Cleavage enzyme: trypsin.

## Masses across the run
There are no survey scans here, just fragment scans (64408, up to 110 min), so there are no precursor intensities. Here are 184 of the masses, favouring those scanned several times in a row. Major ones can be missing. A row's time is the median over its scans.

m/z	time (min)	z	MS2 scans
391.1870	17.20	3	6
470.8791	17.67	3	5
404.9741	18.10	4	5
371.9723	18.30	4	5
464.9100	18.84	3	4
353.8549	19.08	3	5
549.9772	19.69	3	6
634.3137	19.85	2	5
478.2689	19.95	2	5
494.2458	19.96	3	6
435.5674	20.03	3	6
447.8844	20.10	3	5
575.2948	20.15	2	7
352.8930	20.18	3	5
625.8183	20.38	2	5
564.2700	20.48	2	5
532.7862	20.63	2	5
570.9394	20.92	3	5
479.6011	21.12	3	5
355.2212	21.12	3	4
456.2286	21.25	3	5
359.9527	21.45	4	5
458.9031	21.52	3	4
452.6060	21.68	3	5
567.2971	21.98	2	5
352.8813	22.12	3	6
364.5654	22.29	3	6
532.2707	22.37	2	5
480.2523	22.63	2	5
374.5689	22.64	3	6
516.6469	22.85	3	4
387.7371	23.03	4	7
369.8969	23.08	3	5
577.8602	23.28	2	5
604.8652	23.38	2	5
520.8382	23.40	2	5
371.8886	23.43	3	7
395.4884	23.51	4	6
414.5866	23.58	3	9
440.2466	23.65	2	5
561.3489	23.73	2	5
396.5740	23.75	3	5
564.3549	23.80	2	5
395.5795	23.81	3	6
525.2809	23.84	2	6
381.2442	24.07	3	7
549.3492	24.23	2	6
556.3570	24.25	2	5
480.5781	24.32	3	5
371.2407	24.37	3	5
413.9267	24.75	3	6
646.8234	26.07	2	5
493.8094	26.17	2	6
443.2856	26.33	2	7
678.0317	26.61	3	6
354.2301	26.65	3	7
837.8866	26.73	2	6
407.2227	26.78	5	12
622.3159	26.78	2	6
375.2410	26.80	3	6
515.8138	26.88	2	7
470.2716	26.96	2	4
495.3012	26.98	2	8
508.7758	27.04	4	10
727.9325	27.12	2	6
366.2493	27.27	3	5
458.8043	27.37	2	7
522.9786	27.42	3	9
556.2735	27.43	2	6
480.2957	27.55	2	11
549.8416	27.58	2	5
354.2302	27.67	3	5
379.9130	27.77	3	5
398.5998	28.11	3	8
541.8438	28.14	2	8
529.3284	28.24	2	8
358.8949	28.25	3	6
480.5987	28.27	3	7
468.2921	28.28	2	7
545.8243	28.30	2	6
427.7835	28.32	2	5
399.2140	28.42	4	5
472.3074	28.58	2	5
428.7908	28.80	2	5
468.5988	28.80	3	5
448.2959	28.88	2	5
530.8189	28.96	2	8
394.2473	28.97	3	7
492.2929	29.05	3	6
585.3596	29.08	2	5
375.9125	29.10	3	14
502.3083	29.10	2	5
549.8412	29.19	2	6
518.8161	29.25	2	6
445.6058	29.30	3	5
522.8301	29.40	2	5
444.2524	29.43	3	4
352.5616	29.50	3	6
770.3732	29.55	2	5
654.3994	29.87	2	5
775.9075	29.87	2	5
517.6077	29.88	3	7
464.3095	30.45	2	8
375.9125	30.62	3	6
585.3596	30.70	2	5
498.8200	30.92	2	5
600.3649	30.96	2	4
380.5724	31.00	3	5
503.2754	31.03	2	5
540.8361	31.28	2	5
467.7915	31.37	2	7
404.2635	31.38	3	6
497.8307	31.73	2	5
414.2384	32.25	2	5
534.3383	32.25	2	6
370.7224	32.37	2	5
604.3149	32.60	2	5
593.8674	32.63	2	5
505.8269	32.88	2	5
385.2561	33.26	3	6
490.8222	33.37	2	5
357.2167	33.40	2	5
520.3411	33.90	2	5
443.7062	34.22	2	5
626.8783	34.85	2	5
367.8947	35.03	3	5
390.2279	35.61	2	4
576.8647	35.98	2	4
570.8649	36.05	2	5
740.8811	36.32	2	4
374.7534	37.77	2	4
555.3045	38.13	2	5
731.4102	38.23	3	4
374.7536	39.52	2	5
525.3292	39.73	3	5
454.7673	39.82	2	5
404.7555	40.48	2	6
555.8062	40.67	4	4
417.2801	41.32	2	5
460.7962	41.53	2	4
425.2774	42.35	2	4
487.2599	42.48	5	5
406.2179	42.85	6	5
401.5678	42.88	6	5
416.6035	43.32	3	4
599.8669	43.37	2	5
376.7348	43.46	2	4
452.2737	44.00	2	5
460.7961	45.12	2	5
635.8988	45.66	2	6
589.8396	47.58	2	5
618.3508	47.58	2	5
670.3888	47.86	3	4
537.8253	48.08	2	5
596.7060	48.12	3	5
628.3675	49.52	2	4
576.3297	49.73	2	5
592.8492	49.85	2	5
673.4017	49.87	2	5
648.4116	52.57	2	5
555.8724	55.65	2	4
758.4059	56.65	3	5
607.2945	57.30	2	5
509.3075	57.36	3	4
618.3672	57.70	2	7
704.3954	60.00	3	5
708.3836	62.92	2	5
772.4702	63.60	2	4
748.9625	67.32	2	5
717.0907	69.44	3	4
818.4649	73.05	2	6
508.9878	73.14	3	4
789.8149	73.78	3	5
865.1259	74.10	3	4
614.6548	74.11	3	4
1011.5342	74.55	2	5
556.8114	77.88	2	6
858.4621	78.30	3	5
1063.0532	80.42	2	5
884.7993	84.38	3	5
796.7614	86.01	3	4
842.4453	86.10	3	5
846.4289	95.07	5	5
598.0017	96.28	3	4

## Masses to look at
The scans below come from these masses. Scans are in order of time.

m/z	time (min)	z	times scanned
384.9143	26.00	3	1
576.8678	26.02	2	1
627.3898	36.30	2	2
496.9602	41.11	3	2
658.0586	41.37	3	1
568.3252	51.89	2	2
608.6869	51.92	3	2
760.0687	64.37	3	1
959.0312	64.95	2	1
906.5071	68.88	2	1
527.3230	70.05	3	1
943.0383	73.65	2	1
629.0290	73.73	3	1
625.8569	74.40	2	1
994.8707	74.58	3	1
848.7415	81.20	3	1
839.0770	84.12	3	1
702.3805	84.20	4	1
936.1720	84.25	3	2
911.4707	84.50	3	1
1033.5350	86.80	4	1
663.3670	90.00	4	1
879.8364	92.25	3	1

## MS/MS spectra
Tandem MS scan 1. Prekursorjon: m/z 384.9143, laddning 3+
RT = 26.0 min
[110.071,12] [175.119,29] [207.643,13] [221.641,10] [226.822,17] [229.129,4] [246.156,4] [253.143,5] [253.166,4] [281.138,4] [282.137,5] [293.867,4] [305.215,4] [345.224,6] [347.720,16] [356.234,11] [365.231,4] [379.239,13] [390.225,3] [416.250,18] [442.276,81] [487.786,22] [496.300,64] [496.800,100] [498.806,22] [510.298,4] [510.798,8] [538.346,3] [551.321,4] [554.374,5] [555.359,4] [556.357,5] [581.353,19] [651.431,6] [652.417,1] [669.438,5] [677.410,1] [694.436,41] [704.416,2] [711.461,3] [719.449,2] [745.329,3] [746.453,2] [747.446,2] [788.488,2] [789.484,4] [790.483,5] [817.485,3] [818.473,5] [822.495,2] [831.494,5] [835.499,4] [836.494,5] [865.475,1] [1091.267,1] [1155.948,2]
Ions assigned:
175.119	y1
246.156	y2
345.224	y3
442.276	b1
221.641	b1(2+)
555.359	b2
711.461	b3
356.234	b3(2+)
229.129	y2-17
581.353	y5-17
694.436	b3-17
347.720	b3-17(2+)
379.239	p-17(3+)
110.071	imm(H)
305.215	cleaved tag
Best match: [+304.2071]-HLRPVAR 99%

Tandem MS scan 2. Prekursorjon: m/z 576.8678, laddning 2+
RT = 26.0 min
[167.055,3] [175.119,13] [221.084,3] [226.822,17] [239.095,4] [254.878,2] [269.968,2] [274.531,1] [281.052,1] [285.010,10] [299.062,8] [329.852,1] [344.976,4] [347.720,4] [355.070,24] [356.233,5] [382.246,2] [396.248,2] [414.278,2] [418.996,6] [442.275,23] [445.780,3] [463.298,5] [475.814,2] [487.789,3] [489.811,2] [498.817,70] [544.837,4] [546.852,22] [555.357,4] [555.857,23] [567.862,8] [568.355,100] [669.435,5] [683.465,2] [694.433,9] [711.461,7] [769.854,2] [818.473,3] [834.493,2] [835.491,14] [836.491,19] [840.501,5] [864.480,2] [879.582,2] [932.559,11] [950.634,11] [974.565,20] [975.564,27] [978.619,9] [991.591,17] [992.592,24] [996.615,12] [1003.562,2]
Same neutral mass as scan 1, in a different charge state and at about the same time. The peaks in common include scan 1's b1, b2, b3 and y1.
Ions assigned:
175.119	y1
356.233	y6(2+)
442.275	b1
555.357	b2
711.461	b3
978.619	b6
489.811	b6(2+)
347.720	y6-17(2+)
694.433	b3-17
396.248	b4-17(2+)
445.780	b5-17(2+)
414.278	a1
683.465	a3
567.862	p-18(2+)
568.355	p-17(2+)
Best match: [+304.2071]-HLRPVAR 75%

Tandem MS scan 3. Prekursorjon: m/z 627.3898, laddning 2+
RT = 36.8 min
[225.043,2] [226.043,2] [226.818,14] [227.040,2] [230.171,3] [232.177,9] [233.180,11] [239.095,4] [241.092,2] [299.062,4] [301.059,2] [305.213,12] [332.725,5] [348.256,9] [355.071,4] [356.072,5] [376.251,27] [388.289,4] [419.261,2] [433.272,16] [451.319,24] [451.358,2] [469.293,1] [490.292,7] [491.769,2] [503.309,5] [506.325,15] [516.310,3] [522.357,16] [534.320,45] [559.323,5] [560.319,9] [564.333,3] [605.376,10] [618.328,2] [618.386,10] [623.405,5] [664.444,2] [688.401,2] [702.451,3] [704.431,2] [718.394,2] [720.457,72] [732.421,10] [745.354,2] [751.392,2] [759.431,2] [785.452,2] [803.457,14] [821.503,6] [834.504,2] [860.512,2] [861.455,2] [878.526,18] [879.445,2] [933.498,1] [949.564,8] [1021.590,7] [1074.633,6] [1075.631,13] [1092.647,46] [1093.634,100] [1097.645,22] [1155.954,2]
Ions assigned:
451.319	y1
522.357	y2
623.405	y3
720.457	y4
821.503	y5
878.526	y6
376.251	b1
433.272	b2
534.320	b3
732.421	b5
803.457	b6
702.451	y4-18
860.512	y6-18
516.310	b3-18
785.452	b6-18
348.256	a1
506.325	a3
618.386	p-18(2+)
305.213	cleaved tag
Best match: [+304.2071]-AGTPTAK[+304.2071] 99%

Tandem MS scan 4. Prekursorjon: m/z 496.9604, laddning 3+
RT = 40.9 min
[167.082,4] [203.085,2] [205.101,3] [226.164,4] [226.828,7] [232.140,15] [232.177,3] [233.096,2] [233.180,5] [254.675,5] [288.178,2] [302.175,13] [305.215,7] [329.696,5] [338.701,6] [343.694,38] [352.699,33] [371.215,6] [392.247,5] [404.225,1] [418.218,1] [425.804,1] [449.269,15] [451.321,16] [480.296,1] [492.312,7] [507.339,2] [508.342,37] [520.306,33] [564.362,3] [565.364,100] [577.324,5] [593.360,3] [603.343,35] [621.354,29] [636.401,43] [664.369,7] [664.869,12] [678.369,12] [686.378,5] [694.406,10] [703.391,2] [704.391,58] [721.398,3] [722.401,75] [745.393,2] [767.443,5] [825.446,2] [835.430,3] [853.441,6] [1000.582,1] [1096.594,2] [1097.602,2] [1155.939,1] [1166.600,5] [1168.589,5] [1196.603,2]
Ions assigned: none made
Best match: unknown
Several fragments fit a peptide of similar m/z: [+304.2071]-SGATTMAGGK[+304.2071]/3 at m/z 496.95, with b2 449.269, y1 451.321, y2 508.342, b3 520.306, y3 565.364, b4 621.354, y4 636.401, b5 722.401, y5 767.443, b6 853.441

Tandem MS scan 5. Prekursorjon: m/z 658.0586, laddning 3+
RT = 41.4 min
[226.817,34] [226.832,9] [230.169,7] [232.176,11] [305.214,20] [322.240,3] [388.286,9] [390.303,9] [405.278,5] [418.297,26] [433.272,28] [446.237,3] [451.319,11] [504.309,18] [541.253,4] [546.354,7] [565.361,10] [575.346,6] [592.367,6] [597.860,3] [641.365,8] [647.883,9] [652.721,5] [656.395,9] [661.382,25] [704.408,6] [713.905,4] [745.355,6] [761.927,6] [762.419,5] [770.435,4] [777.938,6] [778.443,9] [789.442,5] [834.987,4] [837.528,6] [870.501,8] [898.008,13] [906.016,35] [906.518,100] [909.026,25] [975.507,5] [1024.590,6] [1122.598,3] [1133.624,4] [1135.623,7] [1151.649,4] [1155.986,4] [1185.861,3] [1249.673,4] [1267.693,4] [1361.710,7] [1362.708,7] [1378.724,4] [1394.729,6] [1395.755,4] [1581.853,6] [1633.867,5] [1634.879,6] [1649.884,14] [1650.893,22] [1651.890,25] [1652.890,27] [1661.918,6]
Ions assigned:
451.319	y1
565.361	y2
592.367	y5(2+)
656.395	y6(2+)
713.905	y7(2+)
777.938	y8(2+)
418.297	b1
546.354	b2
661.382	b3
789.442	b4
975.507	b6
704.408	b7(2+)
647.883	y6-17(2+)
390.303	a1
305.214	cleaved tag
778.443	y8(2+) iso1
Best match: [+304.2071]-IQDQGEK[+304.2071]NK[+304.2071] 99%

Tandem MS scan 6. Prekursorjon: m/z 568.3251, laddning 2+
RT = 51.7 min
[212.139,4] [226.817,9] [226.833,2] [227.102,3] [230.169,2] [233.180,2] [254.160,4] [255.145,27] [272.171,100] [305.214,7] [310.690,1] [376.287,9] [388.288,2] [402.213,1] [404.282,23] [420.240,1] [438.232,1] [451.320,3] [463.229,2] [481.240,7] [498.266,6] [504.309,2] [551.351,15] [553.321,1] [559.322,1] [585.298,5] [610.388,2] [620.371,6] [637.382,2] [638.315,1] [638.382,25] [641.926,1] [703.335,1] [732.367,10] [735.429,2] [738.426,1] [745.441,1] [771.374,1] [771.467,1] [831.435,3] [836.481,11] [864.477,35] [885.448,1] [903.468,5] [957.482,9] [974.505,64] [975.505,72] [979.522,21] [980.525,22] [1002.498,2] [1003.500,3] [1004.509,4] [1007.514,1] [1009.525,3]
Ions assigned:
272.171	y2
498.266	y4
585.298	y5
732.367	y6
404.282	b1
551.351	b2
638.382	b3
735.429	b4
864.477	b5
254.160	y2-18
255.145	y2-17
481.240	y4-17
620.371	b3-18
376.287	a1
610.388	a3
836.481	a5
559.322	p-18(2+)
227.102	internal-PE
305.214	cleaved tag
Best match: [+304.2071]-VFSPEPR 99%

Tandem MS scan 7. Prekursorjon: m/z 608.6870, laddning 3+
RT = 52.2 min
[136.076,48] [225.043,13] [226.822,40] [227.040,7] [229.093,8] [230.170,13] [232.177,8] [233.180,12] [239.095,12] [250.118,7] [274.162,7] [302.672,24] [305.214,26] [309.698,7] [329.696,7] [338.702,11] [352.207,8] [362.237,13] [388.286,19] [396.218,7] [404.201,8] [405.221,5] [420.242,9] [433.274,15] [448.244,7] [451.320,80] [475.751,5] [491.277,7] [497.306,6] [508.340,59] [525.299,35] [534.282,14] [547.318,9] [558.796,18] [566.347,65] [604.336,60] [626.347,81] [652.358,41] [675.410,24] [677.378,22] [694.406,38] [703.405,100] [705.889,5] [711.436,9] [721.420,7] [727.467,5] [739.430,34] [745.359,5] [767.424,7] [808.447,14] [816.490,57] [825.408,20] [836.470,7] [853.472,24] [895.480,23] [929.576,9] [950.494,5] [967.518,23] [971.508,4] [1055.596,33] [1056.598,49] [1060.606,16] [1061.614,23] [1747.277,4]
Ions assigned:
451.320	y1
508.340	y2
694.406	y4
808.447	y5
895.480	y6
448.244	y6(2+)
433.274	b1
547.318	b2
604.336	b3
703.405	b4
816.490	b5
929.576	b6
677.378	y4-17
396.218	y5-17(2+)
675.410	a4
305.214	cleaved tag
Best match: [+304.2071]-QNGVLISNGQ[+0.9840]GK[+304.2071] 90%; or [+304.2071]-QNGVLISN[+0.9840]GQGK[+304.2071] 10%

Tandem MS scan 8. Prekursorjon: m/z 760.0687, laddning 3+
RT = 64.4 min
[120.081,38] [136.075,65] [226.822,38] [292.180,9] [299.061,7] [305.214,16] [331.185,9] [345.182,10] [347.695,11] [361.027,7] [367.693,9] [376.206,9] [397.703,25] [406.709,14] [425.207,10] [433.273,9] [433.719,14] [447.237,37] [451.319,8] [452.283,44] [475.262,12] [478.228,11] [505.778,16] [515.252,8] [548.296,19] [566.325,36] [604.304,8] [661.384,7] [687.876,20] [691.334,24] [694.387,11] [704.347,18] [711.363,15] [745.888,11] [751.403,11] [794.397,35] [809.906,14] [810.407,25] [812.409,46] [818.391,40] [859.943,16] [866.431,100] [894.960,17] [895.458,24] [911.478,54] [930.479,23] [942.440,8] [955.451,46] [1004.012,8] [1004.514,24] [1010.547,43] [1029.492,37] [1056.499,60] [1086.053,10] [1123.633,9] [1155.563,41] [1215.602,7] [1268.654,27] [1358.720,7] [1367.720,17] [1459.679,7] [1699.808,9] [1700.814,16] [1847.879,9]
Ions assigned:
704.347	y6
818.391	y7
955.451	y8
478.228	y8(2+)
1056.499	y9
1155.563	y10
1268.654	y11
1367.720	y12
433.273	b1
548.296	b2
711.363	b3
812.409	b4
911.478	b5
1010.547	b6
1123.633	b7
794.397	b4-18
136.075	imm(Y)
305.214	cleaved tag
Best match: [+304.2071]-QDYTVVIVTHNMQQAAR 99%
Looks chimeric with: [+304.2071]-FNQGDYFAAVEDK[+304.2071]NHSENVSR/4 at m/z 759.63, with y4 475.262, b2 566.325, y5 604.304, y6 691.334, b3 694.387, b4 751.403, b5 866.431, y8 942.440, b6 1029.492

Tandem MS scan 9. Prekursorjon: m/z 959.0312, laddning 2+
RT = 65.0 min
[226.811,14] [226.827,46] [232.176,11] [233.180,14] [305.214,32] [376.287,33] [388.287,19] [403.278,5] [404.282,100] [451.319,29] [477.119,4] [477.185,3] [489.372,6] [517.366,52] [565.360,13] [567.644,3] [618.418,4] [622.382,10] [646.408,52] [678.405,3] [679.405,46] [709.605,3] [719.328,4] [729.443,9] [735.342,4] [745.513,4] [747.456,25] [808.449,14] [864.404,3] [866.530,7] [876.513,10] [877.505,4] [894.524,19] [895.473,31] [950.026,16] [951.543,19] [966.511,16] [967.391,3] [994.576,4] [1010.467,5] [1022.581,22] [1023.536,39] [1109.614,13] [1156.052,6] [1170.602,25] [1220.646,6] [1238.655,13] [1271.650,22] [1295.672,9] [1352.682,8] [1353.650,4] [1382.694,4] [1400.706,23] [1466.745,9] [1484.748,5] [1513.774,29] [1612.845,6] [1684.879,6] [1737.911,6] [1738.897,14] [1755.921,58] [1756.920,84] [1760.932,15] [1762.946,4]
Ions assigned:
451.319	y1
565.360	y2
622.382	y3
679.405	y4
808.449	y5
895.473	y6
966.511	y7
1023.536	y8
1170.602	y9
1271.650	y10
1400.706	y11
1513.774	y12
404.282	b1
517.366	b2
646.408	b3
747.456	b4
894.524	b5
951.543	b6
1022.581	b7
1109.614	b8
1238.655	b9
1295.672	b10
1466.745	b12
1382.694	y11-18
729.443	b4-18
876.513	b5-18
1220.646	b9-18
376.287	a1
489.372	a2
618.418	a3
866.530	a5
950.026	p-18(2+)
305.214	cleaved tag
Best match: [+304.2071]-VIETFGASEGGNK[+304.2071] 99%

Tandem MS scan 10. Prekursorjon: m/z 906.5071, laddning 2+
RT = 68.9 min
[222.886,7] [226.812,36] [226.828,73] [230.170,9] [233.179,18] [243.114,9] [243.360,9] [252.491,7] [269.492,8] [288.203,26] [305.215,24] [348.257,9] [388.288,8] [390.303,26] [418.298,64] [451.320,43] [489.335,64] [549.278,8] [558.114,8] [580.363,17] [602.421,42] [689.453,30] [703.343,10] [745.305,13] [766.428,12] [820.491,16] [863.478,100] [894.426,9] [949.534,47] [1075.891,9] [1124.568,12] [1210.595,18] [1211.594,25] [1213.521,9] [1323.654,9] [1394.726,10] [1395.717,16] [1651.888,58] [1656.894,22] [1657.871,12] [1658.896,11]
Ions assigned:
451.320	y1
580.363	y2
766.428	y4
863.478	y5
1210.595	y8
1394.726	y10
418.298	b1
489.335	b2
602.421	b3
689.453	b4
820.491	b5
949.534	b6
390.303	a1
305.215	cleaved tag
1211.594	y8 iso1
Best match: [+304.2071]-LAISMEPGEEK[+304.2071] 99%

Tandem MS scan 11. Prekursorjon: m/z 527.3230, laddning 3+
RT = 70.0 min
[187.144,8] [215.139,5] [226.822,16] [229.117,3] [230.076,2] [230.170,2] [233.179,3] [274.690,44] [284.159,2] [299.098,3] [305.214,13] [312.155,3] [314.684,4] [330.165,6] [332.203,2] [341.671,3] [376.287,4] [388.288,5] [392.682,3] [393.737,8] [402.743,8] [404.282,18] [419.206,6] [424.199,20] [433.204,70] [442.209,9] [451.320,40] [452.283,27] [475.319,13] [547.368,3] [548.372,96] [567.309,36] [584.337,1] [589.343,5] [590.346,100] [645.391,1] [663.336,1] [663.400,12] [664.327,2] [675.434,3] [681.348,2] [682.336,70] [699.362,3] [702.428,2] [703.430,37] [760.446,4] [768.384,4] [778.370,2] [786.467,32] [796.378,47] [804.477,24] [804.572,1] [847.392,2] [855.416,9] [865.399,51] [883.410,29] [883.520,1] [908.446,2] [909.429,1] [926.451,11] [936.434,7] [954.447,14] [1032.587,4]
Ions assigned:
451.320	y1
548.372	y2
274.690	y2(2+)
663.400	y3
332.203	y3(2+)
404.282	b1
475.319	b2
590.346	b3
703.430	b4
804.477	b5
1032.587	b7
645.391	y3-18
786.467	b5-18
376.287	a1
675.434	a4
187.144	internal-IT-28
215.139	internal-IT
229.117	internal-DI
312.155	internal-DIT-18
330.165	internal-DIT
305.214	cleaved tag
Best match: [+304.2071]-VADITLDPK[+304.2071] 99%

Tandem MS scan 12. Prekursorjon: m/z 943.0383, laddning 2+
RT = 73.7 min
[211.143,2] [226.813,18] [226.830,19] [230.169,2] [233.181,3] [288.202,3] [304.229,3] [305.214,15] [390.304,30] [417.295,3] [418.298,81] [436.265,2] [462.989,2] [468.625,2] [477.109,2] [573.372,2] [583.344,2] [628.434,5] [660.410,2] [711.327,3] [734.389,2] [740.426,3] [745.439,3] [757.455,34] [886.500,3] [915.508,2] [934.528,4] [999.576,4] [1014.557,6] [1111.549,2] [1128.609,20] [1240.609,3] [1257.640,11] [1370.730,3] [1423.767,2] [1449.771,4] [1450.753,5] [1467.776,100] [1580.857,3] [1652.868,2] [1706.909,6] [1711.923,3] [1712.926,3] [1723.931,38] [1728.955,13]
Ions assigned:
288.202	y2
573.372	y5
660.410	y6
757.455	y7
886.500	y8
1014.557	y10
1257.640	y12
1370.730	y13
1467.776	y14
734.389	y14(2+)
418.298	b1
628.434	b3
999.576	b7
1128.609	b8
740.426	y7-17
1240.609	y12-17
1449.771	y14-18
1450.753	y14-17
1580.857	b13-17
390.304	a1
934.528	p-17(2+)
211.143	internal-PI
583.344	internal-PSATLI
305.214	cleaved tag
Best match: [+304.2071]-LPIENGAEPSATLIR 99%

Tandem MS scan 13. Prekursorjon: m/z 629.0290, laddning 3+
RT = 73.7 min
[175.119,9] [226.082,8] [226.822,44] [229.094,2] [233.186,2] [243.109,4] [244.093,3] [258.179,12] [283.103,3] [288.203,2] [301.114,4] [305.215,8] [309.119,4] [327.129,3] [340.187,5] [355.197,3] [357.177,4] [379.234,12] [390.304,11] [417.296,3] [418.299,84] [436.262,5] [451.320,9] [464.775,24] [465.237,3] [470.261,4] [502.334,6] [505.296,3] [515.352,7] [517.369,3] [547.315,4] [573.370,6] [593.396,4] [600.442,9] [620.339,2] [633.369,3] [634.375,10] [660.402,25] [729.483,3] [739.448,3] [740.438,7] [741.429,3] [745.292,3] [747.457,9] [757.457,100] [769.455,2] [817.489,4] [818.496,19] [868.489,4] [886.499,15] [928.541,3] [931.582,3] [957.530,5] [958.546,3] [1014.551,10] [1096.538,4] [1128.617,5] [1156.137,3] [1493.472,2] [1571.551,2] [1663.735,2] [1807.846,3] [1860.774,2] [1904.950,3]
Same neutral mass as scan 12, at another charge and at about the same time. Shared peaks include that scan's b1, b8, y2, y5, y6, y7, y8 and y10.
Ions assigned:
175.119	y1
288.203	y2
502.334	y4
573.370	y5
660.402	y6
757.457	y7
379.234	y7(2+)
886.499	y8
957.530	y9
1014.551	y10
418.299	b1
515.352	b2
928.541	b6
1128.617	b8
739.448	y7-18
740.438	y7-17
868.489	y8-18
470.261	y9-18(2+)
390.304	a1
600.442	a3
226.082	internal-EN-18
243.109	internal-NGA
244.093	internal-EN
283.103	internal-ENG-18
301.114	internal-ENG
340.187	internal-PIE
357.177	internal-IEN
305.215	cleaved tag
Best match: [+304.2071]-LPIENGAEPSATLIR 99%

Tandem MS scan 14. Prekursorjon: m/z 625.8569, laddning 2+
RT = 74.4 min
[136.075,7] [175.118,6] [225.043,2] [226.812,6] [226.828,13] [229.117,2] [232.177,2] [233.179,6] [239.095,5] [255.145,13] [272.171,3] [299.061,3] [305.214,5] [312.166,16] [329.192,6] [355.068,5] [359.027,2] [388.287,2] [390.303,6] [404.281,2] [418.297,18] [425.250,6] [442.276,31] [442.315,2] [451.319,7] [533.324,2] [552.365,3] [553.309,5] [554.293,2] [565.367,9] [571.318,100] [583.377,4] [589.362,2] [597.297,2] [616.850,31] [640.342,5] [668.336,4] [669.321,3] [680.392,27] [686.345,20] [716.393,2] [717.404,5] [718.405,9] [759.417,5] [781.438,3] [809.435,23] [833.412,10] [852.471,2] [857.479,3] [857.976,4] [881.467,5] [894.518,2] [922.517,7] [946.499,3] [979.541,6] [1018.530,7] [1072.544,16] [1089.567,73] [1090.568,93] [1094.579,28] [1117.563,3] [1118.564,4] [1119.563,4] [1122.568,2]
Ions assigned:
175.118	y1
272.171	y2
329.192	y3
442.276	y4
571.318	y5
686.345	y6
833.412	y7
418.297	b1
565.367	b2
680.392	b3
809.435	b4
922.517	b5
979.541	b6
255.145	y2-17
312.166	y3-17
425.250	y4-17
553.309	y5-18
554.293	y5-17
668.336	y6-18
669.321	y6-17
390.303	a1
781.438	a4
894.518	a5
616.850	p-18(2+)
305.214	cleaved tag
Best match: [+304.2071]-LFN[+0.9840]ELGPR 99%

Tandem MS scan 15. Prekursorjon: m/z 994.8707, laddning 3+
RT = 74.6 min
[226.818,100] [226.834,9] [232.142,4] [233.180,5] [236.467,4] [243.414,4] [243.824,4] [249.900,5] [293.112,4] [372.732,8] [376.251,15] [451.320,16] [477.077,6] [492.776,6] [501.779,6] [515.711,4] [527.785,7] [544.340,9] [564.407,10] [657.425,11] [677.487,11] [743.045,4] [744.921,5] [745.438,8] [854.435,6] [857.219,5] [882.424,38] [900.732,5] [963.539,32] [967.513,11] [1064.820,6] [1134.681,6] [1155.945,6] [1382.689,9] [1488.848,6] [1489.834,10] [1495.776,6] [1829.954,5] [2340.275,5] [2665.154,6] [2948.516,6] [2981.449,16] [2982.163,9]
Ions assigned:
451.320	y1
564.407	y2
677.487	y3
1134.681	y8
1488.848	y12
744.921	y12(2+)
376.251	b1
544.340	b3
657.425	b4
Best match: [+304.2071]-APALSGNSSYELPAADGTNGQLLK[+304.2071] 90%

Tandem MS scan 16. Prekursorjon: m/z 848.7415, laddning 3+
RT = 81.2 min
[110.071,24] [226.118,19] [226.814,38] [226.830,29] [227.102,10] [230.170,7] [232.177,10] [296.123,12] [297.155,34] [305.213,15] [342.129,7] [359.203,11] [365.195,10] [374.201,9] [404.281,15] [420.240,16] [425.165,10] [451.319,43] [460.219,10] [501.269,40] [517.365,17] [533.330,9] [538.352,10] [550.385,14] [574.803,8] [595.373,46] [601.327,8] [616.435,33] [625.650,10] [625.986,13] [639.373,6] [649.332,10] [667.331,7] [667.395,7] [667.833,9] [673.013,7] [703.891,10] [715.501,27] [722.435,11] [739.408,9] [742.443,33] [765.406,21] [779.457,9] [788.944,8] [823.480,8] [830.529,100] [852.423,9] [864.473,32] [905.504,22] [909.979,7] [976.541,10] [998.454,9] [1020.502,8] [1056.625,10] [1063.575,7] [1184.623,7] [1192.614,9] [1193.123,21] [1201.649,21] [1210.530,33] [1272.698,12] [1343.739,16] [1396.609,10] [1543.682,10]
Ions assigned:
359.203	y3
998.454	y8
1210.530	y10
1396.609	y11
1543.682	y12
765.406	b5
864.473	b6
501.269	b7(2+)
574.803	b8(2+)
110.071	imm(H)
305.213	cleaved tag
Best match: [+304.2071]-NTGTSVHFWPDETFFDSPR 90%

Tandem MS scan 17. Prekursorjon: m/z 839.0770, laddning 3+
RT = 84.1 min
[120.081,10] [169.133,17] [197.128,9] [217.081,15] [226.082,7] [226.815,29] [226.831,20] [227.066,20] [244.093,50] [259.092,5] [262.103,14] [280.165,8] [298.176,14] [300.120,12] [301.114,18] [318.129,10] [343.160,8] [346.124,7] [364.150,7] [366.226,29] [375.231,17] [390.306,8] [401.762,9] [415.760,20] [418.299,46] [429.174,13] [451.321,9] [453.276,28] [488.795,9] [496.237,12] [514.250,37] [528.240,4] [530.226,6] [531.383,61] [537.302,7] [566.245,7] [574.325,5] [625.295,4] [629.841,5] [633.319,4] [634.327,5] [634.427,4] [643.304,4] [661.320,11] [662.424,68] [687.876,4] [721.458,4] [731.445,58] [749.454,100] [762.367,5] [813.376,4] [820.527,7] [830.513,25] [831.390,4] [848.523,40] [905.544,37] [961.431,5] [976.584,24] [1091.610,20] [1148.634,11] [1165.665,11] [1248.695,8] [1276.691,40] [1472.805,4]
Ions assigned:
262.103	y2
418.299	b1
531.383	b2
662.424	b3
749.454	b4
848.523	b5
905.544	b6
976.584	b7
1091.610	b8
1148.634	b9
1276.691	b10
1472.805	b12
244.093	y2-18
731.445	b4-18
830.513	b5-18
390.306	a1
634.427	a3
721.458	a4
820.527	a5
1248.695	a10
169.133	internal-PV-28
197.128	internal-PV
217.081	internal-TD
259.092	internal-EE
280.165	internal-PVT-18
298.176	internal-PVT
300.120	internal-TTD-18
301.114	internal-DGQ
318.129	internal-TTD
343.160	internal-VGAD
346.124	internal-SEE
364.150	internal-TDF
514.250	internal-PVTTD
661.320	internal-PVTTDF
120.081	imm(F)
Best match: [+304.2071]-LLMSVGADGQPVTTDFTSEEN 99%

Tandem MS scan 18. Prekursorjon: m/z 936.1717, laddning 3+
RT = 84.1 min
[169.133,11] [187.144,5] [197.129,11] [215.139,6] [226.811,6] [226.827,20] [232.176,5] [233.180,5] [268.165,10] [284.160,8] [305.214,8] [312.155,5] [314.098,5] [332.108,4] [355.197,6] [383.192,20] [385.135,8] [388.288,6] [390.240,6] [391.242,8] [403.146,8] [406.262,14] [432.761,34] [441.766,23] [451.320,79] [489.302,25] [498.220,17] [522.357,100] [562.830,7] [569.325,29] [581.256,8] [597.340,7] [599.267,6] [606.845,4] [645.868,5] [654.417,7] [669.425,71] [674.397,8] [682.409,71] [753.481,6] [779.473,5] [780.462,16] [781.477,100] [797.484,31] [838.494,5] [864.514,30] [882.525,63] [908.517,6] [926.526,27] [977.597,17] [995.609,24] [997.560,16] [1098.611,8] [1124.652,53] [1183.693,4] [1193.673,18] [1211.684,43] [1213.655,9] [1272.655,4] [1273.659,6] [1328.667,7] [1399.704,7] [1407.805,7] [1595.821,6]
Ions assigned:
451.320	y1
522.357	y2
669.425	y3
797.484	y4
926.526	y5
997.560	y6
1098.611	y7
1328.667	y9
1399.704	y10
1595.821	y12
406.262	b1
569.325	b2
682.409	b3
781.477	b4
882.525	b5
995.609	b6
1124.652	b7
1211.684	b8
1407.805	b10
779.473	y4-18
780.462	y4-17
908.517	y5-18
864.514	b5-18
977.597	b6-18
1193.673	b8-18
654.417	a3
753.481	a4
1183.693	a8
169.133	internal-PV-28
187.144	internal-TL-28
197.129	internal-PV
215.139	internal-TL
268.165	internal-PVA
284.160	internal-SPV
314.098	internal-DDT-18
332.108	internal-DDT
355.197	internal-SPVA
383.192	internal-PVAD
403.146	internal-ADDT
498.220	internal-PVADD
599.267	internal-PVADDT
305.214	cleaved tag
Best match: [+304.2071]-TYLVTLESPVADDTAEQFAK[+304.2071] 99%

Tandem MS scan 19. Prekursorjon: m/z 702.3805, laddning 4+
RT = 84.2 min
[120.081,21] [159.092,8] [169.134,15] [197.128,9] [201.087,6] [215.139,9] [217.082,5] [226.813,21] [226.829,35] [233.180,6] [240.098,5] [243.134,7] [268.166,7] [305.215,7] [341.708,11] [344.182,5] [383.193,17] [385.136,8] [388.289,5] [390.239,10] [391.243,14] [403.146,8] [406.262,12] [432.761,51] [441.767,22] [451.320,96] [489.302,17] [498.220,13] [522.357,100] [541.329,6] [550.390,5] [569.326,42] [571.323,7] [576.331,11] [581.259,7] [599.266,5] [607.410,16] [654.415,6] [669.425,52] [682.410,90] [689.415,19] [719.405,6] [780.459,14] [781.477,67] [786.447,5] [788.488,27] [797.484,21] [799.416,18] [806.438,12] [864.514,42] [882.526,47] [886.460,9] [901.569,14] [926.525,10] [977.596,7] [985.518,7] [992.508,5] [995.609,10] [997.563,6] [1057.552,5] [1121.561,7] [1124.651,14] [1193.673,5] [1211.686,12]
The same neutral mass as scan 18, in a different charge state and at about the same time. Shared peaks include scan 18's b7, b8, y1, y2, y3, y4, y5 and y6.
Ions assigned:
451.320	y1
522.357	y2
669.425	y3
797.484	y4
926.525	y5
997.563	y6
406.262	b1
569.326	b2
682.410	b3
781.477	b4
882.526	b5
995.609	b6
1124.651	b7
1211.686	b8
780.459	y4-17
864.514	b5-18
977.596	b6-18
1193.673	b8-18
541.329	a2
654.415	a3
169.134	internal-PV-28
197.128	internal-PV
201.087	internal-AE
215.139	internal-TL
217.082	internal-ES
243.134	internal-LE
268.166	internal-PVA
344.182	internal-TLE
383.193	internal-PVAD
403.146	internal-ADDT
498.220	internal-PVADD
599.266	internal-PVADDT
120.081	imm(F)
305.215	cleaved tag
Best match: [+304.2071]-TYLVTLESPVADDTAEQFAK[+304.2071] 99%
Looks chimeric with: [+304.2071]-WVESWEVSPMAPVER/3 at m/z 702.69, with y5 571.323, b3 719.405, y7 799.416, b4 806.438, y9 985.518, b6 1121.561

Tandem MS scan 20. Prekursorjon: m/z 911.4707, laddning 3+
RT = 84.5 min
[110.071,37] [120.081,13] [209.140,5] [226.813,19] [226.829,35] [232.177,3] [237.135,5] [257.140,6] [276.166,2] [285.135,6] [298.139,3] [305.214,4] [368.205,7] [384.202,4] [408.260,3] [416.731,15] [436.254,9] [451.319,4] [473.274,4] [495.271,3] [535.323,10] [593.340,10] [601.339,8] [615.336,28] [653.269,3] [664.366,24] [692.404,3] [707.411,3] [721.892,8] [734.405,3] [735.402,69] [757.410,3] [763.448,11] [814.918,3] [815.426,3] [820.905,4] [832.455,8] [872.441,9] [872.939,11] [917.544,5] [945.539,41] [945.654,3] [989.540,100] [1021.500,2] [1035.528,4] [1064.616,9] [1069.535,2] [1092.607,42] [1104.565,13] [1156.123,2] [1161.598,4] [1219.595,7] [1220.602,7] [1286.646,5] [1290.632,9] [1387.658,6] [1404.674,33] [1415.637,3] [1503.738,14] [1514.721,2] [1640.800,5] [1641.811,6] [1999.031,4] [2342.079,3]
Ions assigned:
276.166	y2
593.340	y5
692.404	y6
763.448	y7
989.540	y9
495.271	y9(2+)
1104.565	y10
1219.595	y11
1290.632	y12
1404.674	y13
1503.738	y14
1640.800	y15
820.905	y15(2+)
436.254	b1
535.323	b2
1387.658	y13-17
408.260	a1
209.140	internal-HV-28
237.135	internal-HV
257.140	internal-FH-28
285.135	internal-FH
298.139	internal-PEA
384.202	internal-FHV
110.071	imm(H)
120.081	imm(F)
305.214	cleaved tag
1220.602	y11 iso1
1641.811	y15 iso1
Best match: [+304.2071]-MVQAPIFHVNADDPEAVAFVTR at M+1 90%

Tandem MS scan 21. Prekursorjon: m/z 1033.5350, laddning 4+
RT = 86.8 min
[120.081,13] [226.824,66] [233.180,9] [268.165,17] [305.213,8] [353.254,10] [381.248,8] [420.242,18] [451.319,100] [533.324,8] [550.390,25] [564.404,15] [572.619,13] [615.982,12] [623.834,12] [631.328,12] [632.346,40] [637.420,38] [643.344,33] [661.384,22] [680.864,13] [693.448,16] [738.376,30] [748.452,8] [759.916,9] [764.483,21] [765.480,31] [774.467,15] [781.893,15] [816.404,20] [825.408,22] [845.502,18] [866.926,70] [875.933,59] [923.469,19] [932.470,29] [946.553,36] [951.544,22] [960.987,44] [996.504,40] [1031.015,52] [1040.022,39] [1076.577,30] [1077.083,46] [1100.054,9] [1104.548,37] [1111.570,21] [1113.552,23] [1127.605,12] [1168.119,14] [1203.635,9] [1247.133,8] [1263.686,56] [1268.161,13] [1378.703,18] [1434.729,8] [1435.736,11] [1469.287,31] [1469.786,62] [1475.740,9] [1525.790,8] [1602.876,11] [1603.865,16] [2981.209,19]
Ions assigned:
451.319	y1
550.390	y2
637.420	y3
765.480	y4
951.544	y6
1263.686	y9
632.346	y9(2+)
1378.703	y10
1525.790	y11
1435.736	y25(2+)
631.328	b8(2+)
680.864	b9(2+)
1475.740	b10
738.376	b10(2+)
781.893	b11(2+)
825.408	b12(2+)
875.933	b13(2+)
932.470	b14(2+)
960.987	b15(2+)
996.504	b16(2+)
1040.022	b17(2+)
1113.552	b18(2+)
1247.133	b21(2+)
1434.729	b24(2+)
748.452	y4-17
623.834	y9-17(2+)
816.404	b12-18(2+)
866.926	b13-18(2+)
923.469	b14-18(2+)
1031.015	b17-18(2+)
1104.548	b18-18(2+)
268.165	internal-PIG
381.248	internal-PIGL
643.344	internal-PIGLFD
120.081	imm(F)
305.213	cleaved tag
Best match: [+304.2071]-EMRPQSVEVDSSTIGASFPIGLFDPNTGEQSVK[+304.2071] 99%

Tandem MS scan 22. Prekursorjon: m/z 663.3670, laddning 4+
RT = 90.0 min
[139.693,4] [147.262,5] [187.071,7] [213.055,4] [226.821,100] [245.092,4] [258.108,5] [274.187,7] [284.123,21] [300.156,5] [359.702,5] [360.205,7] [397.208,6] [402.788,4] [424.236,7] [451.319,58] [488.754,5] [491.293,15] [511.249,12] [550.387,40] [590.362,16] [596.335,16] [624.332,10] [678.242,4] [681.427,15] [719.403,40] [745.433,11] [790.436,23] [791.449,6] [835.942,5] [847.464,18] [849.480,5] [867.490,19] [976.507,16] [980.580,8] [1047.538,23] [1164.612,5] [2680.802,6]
Ions assigned:
451.319	y1
550.387	y2
681.427	y3
867.490	y5
980.580	y6
491.293	b1
590.362	b2
719.403	b3
790.436	b4
847.464	b5
976.507	b6
1047.538	b7
849.480	y5-18
187.071	internal-GE
258.108	internal-EAG
284.123	internal-PAD
300.156	internal-VEA
397.208	internal-PADI
511.249	internal-PADIN
624.332	internal-PADINL
Best match: [+304.2071]-WVEAGEAPADINLLGEMVK[+304.2071] 99%

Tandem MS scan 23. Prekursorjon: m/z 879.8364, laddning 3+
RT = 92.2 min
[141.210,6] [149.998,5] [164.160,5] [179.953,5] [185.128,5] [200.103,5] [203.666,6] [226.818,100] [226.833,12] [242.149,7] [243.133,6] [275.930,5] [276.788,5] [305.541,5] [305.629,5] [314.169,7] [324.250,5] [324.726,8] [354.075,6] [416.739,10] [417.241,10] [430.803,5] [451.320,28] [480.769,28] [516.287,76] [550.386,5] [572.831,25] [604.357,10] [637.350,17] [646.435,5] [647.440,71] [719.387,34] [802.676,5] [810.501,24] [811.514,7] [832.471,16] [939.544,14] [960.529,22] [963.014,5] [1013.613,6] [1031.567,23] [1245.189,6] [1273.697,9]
Ions assigned:
451.320	y1
550.386	y2
647.440	y3
810.501	y4
939.544	y5
604.357	b3
719.387	b4
832.471	b5
960.529	b6
1031.567	b7
1273.697	b9
314.169	internal-ALE
Best match: [+304.2071]-EGIDLQALELALQEYPVK[+304.2071] 99%

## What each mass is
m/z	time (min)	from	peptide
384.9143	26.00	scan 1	[+304.2071]-HLRPVAR
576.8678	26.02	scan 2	[+304.2071]-HLRPVAR (uncertain)
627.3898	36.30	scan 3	[+304.2071]-AGTPTAK[+304.2071]
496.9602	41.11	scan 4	not assigned
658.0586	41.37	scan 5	[+304.2071]-IQDQGEK[+304.2071]NK[+304.2071]
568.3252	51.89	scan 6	[+304.2071]-VFSPEPR
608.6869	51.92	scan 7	[+304.2071]-QNGVLISNGQ[+0.9840]GK[+304.2071] (site uncertain)
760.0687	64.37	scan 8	[+304.2071]-QDYTVVIVTHNMQQAAR
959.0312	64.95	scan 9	[+304.2071]-VIETFGASEGGNK[+304.2071]
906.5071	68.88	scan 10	[+304.2071]-LAISMEPGEEK[+304.2071]
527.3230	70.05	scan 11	[+304.2071]-VADITLDPK[+304.2071]
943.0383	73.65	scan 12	[+304.2071]-LPIENGAEPSATLIR
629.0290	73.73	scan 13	[+304.2071]-LPIENGAEPSATLIR
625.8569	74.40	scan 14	[+304.2071]-LFN[+0.9840]ELGPR
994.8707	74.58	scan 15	[+304.2071]-APALSGNSSYELPAADGTNGQLLK[+304.2071]
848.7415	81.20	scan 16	[+304.2071]-NTGTSVHFWPDETFFDSPR
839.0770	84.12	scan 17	[+304.2071]-LLMSVGADGQPVTTDFTSEEN
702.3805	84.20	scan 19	[+304.2071]-TYLVTLESPVADDTAEQFAK[+304.2071]
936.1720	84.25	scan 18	[+304.2071]-TYLVTLESPVADDTAEQFAK[+304.2071]
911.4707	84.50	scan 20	[+304.2071]-MVQAPIFHVNADDPEAVAFVTR at M+1
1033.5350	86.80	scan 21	[+304.2071]-EMRPQSVEVDSSTIGASFPIGLFDPNTGEQSVK[+304.2071]
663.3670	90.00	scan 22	[+304.2071]-WVEAGEAPADINLLGEMVK[+304.2071]
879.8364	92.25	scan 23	[+304.2071]-EGIDLQALELALQEYPVK[+304.2071]